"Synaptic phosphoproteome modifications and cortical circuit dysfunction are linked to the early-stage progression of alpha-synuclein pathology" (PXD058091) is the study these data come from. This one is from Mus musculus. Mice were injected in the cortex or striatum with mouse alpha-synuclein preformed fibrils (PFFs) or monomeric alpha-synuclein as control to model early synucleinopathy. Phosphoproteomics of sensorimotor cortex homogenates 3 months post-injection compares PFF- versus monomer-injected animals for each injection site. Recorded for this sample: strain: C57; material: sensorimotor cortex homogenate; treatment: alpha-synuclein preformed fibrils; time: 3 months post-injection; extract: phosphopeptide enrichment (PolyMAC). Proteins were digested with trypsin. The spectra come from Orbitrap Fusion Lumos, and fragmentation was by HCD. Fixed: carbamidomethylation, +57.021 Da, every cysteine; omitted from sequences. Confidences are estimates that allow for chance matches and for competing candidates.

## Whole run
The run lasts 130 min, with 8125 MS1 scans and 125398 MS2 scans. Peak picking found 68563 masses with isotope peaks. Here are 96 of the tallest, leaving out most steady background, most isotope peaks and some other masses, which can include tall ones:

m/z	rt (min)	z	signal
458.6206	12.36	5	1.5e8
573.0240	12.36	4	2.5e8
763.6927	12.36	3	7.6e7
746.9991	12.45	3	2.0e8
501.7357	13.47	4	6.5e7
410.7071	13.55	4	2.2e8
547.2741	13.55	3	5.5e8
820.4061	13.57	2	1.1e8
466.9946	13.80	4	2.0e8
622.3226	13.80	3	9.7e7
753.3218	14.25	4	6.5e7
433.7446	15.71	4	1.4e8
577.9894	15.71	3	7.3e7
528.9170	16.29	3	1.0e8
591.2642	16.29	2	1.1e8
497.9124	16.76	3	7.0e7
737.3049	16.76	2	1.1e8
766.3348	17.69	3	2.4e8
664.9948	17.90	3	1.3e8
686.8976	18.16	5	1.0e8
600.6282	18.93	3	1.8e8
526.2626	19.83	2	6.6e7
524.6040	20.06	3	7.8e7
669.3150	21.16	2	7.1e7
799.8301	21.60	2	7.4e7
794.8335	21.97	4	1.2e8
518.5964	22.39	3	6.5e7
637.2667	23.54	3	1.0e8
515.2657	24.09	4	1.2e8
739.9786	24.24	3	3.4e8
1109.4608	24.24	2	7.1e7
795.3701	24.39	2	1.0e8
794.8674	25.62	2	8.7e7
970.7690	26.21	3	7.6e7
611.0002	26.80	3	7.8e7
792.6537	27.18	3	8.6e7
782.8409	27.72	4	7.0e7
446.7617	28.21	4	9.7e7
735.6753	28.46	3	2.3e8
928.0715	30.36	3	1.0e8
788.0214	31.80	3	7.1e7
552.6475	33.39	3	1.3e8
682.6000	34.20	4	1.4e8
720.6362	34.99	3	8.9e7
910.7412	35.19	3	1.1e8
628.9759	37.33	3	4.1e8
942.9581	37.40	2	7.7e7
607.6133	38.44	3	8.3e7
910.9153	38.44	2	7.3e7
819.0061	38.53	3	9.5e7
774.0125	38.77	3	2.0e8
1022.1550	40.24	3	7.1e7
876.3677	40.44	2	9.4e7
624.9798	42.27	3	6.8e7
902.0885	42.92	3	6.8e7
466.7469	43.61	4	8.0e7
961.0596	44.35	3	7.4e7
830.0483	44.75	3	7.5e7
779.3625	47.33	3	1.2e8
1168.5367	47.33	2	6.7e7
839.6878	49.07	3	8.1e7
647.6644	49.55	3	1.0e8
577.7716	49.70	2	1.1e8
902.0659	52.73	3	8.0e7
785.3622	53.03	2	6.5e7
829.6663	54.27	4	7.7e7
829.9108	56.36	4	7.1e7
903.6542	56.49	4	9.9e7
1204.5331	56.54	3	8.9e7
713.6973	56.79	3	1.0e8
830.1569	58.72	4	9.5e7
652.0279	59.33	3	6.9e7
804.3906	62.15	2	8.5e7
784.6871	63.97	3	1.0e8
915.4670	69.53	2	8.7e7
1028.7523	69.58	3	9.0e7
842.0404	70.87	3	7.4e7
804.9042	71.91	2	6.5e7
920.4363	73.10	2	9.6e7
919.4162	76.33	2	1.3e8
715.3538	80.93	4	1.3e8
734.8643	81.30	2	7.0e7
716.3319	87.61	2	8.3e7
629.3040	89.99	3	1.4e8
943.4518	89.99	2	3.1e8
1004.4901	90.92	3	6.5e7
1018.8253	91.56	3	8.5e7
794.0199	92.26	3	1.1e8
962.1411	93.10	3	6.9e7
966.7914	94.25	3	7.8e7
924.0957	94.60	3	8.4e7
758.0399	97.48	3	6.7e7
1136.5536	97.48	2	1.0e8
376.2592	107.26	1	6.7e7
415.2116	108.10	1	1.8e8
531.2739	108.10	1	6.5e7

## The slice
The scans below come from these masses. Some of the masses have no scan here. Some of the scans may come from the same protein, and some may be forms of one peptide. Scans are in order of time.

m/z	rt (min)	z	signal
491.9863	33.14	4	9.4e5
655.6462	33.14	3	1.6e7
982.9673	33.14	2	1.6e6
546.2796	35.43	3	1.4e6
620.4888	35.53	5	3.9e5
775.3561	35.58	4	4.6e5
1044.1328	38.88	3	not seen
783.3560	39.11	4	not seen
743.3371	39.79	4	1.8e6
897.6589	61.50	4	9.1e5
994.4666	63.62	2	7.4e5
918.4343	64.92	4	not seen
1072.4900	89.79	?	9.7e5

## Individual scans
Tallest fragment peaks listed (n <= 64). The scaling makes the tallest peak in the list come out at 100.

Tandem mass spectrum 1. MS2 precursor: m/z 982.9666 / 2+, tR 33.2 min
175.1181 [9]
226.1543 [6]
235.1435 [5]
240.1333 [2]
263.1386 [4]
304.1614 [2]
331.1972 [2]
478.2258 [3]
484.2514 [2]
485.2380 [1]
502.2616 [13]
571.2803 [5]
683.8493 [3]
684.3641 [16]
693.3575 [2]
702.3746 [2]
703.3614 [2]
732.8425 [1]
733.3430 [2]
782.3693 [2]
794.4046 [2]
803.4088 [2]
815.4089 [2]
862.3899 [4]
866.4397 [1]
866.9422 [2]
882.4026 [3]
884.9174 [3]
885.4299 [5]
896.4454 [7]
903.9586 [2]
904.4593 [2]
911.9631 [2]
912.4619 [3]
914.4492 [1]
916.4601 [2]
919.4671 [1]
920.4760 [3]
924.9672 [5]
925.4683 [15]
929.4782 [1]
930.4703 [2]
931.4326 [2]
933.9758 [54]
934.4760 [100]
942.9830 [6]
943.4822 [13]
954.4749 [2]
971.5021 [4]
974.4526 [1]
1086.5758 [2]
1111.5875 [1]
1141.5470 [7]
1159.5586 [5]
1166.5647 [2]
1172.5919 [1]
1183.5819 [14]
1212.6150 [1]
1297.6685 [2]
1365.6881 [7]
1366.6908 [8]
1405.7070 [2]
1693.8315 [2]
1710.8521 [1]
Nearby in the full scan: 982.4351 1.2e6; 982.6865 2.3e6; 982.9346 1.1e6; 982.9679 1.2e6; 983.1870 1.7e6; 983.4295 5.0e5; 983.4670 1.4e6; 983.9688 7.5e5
Shortlist:
1) YVLSSQHRPDIS[+79.9663]PTER (prob. 99%)
Assignments: 175.1181 [y_1] | 235.1435 [a_2] | 263.1386 [b_2] | 304.1614 [y_2] | 484.2514 [y_4-H2O] | 485.2380 [y_4-NH3] | 502.2616 [y_4] | 571.2803 [y_5-H3PO4] | 684.3641 [y_6-H3PO4] | 815.4089 [b_7] | 896.4454 [y_8-H3PO4] | 933.9758 [parent-H3PO4²⁺] | 934.4760 [parent-H3PO4²⁺ isotope] | 954.4749 [b_8-NH3] | 971.5021 [b_8] | 974.4526 [parent-NH3²⁺] | 1166.5647 [b_10-NH3] | 1183.5819 [b_10] | 1365.6881 [b_12-H3PO4] | 1366.6908 [b_12-H3PO4 isotope]

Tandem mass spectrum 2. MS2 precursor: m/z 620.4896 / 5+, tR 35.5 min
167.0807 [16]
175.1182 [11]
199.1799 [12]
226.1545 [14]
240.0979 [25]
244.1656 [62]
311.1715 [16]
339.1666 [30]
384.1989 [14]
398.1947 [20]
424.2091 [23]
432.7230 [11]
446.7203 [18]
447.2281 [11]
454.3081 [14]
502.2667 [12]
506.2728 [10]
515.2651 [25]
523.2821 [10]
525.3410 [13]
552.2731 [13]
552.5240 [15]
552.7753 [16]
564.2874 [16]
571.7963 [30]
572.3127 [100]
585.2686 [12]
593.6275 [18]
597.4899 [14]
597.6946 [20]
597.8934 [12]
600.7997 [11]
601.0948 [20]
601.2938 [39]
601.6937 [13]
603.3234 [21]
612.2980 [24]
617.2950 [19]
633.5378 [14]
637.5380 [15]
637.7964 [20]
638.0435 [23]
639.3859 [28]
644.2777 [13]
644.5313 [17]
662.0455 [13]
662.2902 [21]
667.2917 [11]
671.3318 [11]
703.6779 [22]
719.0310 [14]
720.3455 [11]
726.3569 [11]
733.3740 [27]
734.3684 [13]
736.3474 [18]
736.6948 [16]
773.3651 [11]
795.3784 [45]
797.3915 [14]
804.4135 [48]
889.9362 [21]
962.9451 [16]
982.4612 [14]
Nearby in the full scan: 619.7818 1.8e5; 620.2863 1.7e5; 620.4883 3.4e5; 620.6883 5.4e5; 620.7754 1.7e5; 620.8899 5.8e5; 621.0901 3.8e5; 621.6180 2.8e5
Shortlist:
1) KYRDYS[+79.9663]PPYAPSHQQYSSSHNAPLPK (prob. 90%)
Assignments: 226.1545 [y_2-H2O] | 244.1656 [y_2] | 398.1947 [b_6-H3PO4²⁺] | 446.7203 [b_7-H3PO4²⁺] | 454.3081 [y_4] | 525.3410 [y_5] | 600.7997 [y_11²⁺] | 612.2980 [b_10-H3PO4²⁺] | 639.3859 [y_6] | 671.3318 [y_18³⁺] | 703.6779 [y_19³⁺] | 720.3455 [y_13-NH3²⁺] | 726.3569 [b_5] | 795.3784 [b_6-H3PO4] | 797.3915 [y_14²⁺] | 982.4612 [b_16-H3PO4²⁺]

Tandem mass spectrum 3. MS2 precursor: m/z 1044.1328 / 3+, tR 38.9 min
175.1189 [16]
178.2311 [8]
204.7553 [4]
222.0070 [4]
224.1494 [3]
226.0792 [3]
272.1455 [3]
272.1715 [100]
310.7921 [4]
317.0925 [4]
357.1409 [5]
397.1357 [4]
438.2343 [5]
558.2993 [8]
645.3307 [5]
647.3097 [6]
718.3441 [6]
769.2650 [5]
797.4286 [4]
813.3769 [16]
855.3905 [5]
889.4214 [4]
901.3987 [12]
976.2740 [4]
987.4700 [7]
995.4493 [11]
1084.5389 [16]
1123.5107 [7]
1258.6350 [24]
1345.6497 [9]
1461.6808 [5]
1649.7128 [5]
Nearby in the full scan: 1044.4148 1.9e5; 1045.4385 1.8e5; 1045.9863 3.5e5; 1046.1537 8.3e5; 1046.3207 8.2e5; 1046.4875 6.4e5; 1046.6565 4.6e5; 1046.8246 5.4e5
Shortlist:
1) AAKPCPTEAS[+79.9663]PPAASPSGDSSPPATAPYDPR (prob. 30%)
2) AAKPCPTEASPPAASPSGDSS[+79.9663]PPATAPYDPR (prob. 25%)
3) AAKPCPTEASPPAAS[+79.9663]PSGDSSPPATAPYDPR (prob. 20%)
4) AAKPCPTEASPPAASPSGDS[+79.9663]SPPATAPYDPR (prob. 5%)
The peaks do not settle the modification site.
Assignments, assuming the first: 175.1189 [y_1] | 272.1715 [y_2] | 438.2343 [int(PPATA)] | 647.3097 [y_5] | 718.3441 [y_6] | 855.3905 [b_8] | 987.4700 [y_9] | 995.4493 [b_10-H3PO4] | 1084.5389 [y_10]

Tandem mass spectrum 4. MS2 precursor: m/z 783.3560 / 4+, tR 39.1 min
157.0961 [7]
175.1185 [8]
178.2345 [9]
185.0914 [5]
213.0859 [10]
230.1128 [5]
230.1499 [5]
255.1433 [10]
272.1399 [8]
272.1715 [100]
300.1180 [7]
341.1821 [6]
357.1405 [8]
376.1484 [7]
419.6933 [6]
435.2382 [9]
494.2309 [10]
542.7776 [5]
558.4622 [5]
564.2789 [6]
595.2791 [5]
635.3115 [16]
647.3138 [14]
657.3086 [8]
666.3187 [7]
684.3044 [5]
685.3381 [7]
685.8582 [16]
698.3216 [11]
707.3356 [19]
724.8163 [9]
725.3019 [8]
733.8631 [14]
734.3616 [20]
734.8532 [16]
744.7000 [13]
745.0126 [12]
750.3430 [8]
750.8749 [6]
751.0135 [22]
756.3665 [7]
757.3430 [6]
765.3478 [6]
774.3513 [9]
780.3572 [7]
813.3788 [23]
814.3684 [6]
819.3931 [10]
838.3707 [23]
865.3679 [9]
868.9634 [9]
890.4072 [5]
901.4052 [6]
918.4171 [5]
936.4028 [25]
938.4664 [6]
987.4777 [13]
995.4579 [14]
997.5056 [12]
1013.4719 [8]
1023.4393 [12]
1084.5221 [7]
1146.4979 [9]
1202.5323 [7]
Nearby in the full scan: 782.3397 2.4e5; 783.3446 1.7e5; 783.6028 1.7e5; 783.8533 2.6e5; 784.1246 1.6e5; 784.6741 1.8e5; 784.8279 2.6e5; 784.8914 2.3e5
Shortlist:
1) AAKPCPTEASPPAASPSGDSS[+79.9663]PPATAPYDPR (prob. 30%)
2) AAKPCPTEASPPAAS[+79.9663]PSGDSSPPATAPYDPR (prob. 20%)
3) AAKPCPTEASPPAASPS[+79.9663]GDSSPPATAPYDPR (prob. 15%)
4) AAKPCPTEAS[+79.9663]PPAASPSGDSSPPATAPYDPR (prob. 10%)
The peaks do not settle the modification site.
Assignments, assuming the first: 175.1185 [y_1] | 230.1128 [int(AAS)] | 255.1433 [y_2-NH3] | 272.1715 [y_2] | 341.1821 [int(PATA)] | 357.1405 [int(PSGD)] | 376.1484 [int(PYD)] | 419.6933 [b_8-NH3²⁺] | 542.7776 [y_10²⁺] | 595.2791 [b_12-H2O²⁺] | 647.3138 [y_5] | 666.3187 [b_14-H2O²⁺] | 750.3430 [y_15-H3PO4²⁺] | 819.3931 [y_7] | 838.3707 [b_8-NH3] | 987.4777 [y_9] | 995.4579 [b_10-H2O] | 1013.4719 [b_10] | 1084.5221 [y_10]

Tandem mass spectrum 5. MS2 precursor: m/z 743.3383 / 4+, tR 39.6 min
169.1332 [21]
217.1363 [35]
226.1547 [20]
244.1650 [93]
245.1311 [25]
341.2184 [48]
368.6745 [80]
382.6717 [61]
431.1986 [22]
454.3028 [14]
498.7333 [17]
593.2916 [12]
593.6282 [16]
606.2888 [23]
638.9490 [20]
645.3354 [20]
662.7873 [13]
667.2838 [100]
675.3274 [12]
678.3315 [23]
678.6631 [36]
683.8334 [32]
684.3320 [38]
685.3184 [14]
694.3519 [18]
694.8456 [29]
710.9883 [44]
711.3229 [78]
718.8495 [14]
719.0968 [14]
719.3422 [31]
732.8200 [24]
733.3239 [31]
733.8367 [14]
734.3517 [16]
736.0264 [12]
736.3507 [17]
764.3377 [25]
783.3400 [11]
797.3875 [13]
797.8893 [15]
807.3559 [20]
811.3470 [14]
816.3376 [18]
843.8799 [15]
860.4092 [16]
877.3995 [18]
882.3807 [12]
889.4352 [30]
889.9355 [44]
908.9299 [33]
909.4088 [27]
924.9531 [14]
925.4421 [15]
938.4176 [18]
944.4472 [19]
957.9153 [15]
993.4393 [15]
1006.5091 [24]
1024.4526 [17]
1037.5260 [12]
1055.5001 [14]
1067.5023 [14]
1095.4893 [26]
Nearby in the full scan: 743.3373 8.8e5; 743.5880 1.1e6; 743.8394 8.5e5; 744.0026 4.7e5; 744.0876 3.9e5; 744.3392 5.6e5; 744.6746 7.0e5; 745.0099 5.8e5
Relative to scan 2, this peptide measures about 128.09 Da lighter. Recurring here: scan 2's y_2, y_4 and y_14²⁺.
Shortlist:
1) YRDYS[+79.9663]PPYAPSHQQYSSSHNAPLPK (prob. 90%)
Assignments: 226.1547 [y_2-H2O] | 244.1650 [y_2] | 382.6717 [b_6-H3PO4²⁺] | 431.1986 [b_7-H3PO4²⁺] | 454.3028 [y_4] | 593.2916 [y_16³⁺] | 593.6282 [y_16³⁺ isotope] | 667.2838 [b_5-H3PO4] | 736.0264 [y_20³⁺] | 764.3377 [b_6-H3PO4] | 797.3875 [y_14²⁺] | 797.8893 [y_14²⁺ isotope] | 889.4352 [y_16²⁺] | 889.9355 [y_16²⁺ isotope] | 924.9531 [y_17²⁺] | 1024.4526 [b_8-H3PO4] | 1037.5260 [y_10] | 1095.4893 [b_9-H3PO4]

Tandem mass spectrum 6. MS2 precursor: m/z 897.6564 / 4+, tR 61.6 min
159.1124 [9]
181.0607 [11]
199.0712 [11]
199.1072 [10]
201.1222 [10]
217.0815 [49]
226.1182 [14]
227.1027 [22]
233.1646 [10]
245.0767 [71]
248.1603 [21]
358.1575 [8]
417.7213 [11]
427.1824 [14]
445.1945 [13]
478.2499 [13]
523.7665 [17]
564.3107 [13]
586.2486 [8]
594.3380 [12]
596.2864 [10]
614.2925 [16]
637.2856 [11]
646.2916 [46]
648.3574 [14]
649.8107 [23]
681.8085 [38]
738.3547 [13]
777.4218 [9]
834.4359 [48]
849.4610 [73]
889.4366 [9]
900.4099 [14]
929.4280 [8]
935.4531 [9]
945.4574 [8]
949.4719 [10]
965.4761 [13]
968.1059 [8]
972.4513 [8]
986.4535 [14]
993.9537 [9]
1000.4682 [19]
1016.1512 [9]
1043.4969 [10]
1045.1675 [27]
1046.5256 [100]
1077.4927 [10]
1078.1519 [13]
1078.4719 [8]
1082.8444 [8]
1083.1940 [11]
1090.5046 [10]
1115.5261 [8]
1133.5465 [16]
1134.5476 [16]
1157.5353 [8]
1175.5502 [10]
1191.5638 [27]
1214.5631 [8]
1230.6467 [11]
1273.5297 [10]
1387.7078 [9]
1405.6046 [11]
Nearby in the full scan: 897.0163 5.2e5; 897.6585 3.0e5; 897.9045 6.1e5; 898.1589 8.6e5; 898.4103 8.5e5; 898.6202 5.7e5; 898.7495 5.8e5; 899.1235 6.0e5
Shortlist:
1) DELSLEDSSRGESPVTADVSRGS[+79.9663]PECVGLTETK (prob. 65%)
2) DELSLEDSSRGESPVTADVS[+79.9663]RGSPECVGLTETK (prob. 15%)
3) DELSLEDSSRGESPVT[+79.9663]ADVSRGSPECVGLTETK (prob. 5%)
The peaks do not settle the modification site.
Assignments, assuming the first: 217.0815 [a_2] | 245.0767 [b_2] | 248.1603 [y_2] | 358.1575 [b_3] | 427.1824 [b_4-H2O] | 445.1945 [b_4] | 478.2499 [y_4] | 648.3574 [y_6] | 889.4366 [y_8-H2O] | 900.4099 [y_25³⁺] | 929.4280 [y_26³⁺] | 993.9537 [y_18²⁺] | 1043.4969 [y_19²⁺] | 1077.4927 [y_30³⁺] | 1115.5261 [y_10-H2O] | 1133.5465 [y_10] | 1134.5476 [y_10 isotope] | 1405.6046 [b_13]

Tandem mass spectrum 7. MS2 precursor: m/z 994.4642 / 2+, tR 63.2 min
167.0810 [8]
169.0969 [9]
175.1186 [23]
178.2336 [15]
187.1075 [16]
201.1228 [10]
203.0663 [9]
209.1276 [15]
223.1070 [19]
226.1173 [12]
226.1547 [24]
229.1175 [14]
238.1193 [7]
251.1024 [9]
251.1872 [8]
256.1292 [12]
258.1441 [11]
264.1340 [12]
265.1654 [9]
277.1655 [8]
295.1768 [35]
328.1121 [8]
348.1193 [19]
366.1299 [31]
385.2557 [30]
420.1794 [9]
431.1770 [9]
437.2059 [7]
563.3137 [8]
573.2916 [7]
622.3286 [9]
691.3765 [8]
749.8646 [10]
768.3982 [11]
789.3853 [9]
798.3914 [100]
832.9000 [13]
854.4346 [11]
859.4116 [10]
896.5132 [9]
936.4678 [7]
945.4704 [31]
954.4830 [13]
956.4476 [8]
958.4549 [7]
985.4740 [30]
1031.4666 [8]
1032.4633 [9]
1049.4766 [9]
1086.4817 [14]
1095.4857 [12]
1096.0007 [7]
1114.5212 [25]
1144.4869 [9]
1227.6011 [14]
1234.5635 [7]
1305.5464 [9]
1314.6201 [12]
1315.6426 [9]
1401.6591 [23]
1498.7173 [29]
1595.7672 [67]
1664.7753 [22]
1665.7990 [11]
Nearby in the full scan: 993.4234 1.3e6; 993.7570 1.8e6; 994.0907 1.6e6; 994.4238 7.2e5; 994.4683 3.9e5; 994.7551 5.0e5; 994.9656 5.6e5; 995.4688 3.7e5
Shortlist:
1) KPS[+79.9663]PPSSLEMYQTLSSR (prob. 85%)
2) PKS[+79.9663]PPSSLEMYQTLSSR (prob. 10%)
Two adjacent residues could be the other way round.
Assignments, assuming the first: 175.1186 [y_1] | 201.1228 [int(SL)] | 209.1276 [b_2-NH3] | 226.1547 [b_2] | 295.1768 [b_3-H3PO4] | 563.3137 [y_5] | 691.3765 [y_6] | 749.8646 [y_13²⁺] | 789.3853 [y_14-H2O²⁺] | 798.3914 [y_14²⁺] | 832.9000 [y_15-H3PO4²⁺] | 854.4346 [y_7] | 945.4704 [parent-H3PO4²⁺] | 985.4740 [y_8] | 1114.5212 [y_9] | 1227.6011 [y_10] | 1401.6591 [y_12] | 1498.7173 [y_13] | 1595.7672 [y_14]

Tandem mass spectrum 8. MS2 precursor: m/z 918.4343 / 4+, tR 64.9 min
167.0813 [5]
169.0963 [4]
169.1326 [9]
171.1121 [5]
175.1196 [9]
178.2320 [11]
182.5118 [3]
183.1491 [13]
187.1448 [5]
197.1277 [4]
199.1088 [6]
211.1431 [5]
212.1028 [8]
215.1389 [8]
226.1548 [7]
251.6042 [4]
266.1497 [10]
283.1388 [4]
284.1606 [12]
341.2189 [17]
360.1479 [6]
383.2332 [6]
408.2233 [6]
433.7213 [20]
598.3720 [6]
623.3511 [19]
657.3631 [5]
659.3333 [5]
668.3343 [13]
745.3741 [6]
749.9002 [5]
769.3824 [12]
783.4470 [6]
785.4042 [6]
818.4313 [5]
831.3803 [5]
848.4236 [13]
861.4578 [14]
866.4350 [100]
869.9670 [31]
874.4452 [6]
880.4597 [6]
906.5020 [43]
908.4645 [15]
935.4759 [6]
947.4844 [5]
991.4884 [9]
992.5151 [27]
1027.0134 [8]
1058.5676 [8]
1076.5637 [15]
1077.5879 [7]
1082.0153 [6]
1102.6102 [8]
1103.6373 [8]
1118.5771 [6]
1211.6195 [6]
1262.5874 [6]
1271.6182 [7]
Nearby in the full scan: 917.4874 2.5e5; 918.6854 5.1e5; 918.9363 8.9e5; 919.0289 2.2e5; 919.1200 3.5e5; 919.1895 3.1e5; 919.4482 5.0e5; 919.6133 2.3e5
Shortlist:
1) ITSVSTGNLCTEEQS[+79.9663]PPPRPEAYPIPTQTYTR (prob. 70%)
2) ITS[+79.9663]VSTGNLCTEEQSPPPRPEAYPIPTQTYTR (prob. 5%)
The peaks do not settle the modification site.
Assignments, assuming the first: 171.1121 [int(PT-CO)] | 175.1196 [y_1] | 183.1491 [int(PI-CO)] | 187.1448 [a_2] | 197.1277 [b_2-H2O] | 199.1088 [int(PT)] | 211.1431 [int(PI)] | 215.1389 [b_2] | 284.1606 [b_3-H2O] | 360.1479 [int(STGN)] | 433.7213 [y_7²⁺] | 668.3343 [y_5] | 769.3824 [y_6] | 848.4236 [y_7-H2O] | 866.4350 [y_7] | 935.4759 [y_16-NH3²⁺] | 992.5151 [y_17²⁺] | 1058.5676 [y_9-H2O] | 1076.5637 [y_9]

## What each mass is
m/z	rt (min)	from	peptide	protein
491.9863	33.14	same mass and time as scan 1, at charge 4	YVLSSQHRPDIS[+79.9663]PTER	Afdn
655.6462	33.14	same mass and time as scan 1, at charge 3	YVLSSQHRPDIS[+79.9663]PTER	Afdn
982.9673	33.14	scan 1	YVLSSQHRPDIS[+79.9663]PTER	Afdn
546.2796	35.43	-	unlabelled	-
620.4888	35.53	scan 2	KYRDYS[+79.9663]PPYAPSHQQYSSSHNAPLPK	Zc3h4
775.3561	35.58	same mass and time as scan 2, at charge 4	KYRDYS[+79.9663]PPYAPSHQQYSSSHNAPLPK	Zc3h4
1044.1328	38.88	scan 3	AAKPCPTEAS[+79.9663]PPAASPSGDSSPPATAPYDPR (site uncertain)	Zc3h4
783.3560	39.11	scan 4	AAKPCPTEASPPAASPSGDSS[+79.9663]PPATAPYDPR (only a guess)	Zc3h4, if the peptide is right
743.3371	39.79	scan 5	YRDYS[+79.9663]PPYAPSHQQYSSSHNAPLPK	Zc3h4
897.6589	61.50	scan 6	DELSLEDSSRGESPVTADVSRGS[+79.9663]PECVGLTETK (site uncertain)	Stim2
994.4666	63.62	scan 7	KPS[+79.9663]PPSSLEMYQTLSSR	Stim2
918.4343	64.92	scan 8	ITSVSTGNLCTEEQS[+79.9663]PPPRPEAYPIPTQTYTR (uncertain)	Afdn, if the peptide is right
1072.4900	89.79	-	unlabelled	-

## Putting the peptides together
- Scans 2, 3 and 5: 3 peptides of Zinc finger CCCH domain-containing protein 4 (Zc3h4, Q6ZPZ3). These scans cover residues 154-179 and 1095-1125 of its 1304 residues. Scan 4 may belong here too.
- Scans 6 and 7: 2 peptides of Stromal interaction molecule 2 (Stim2, P83093). These scans cover residues 607-623 and 628-660 of its 746 residues.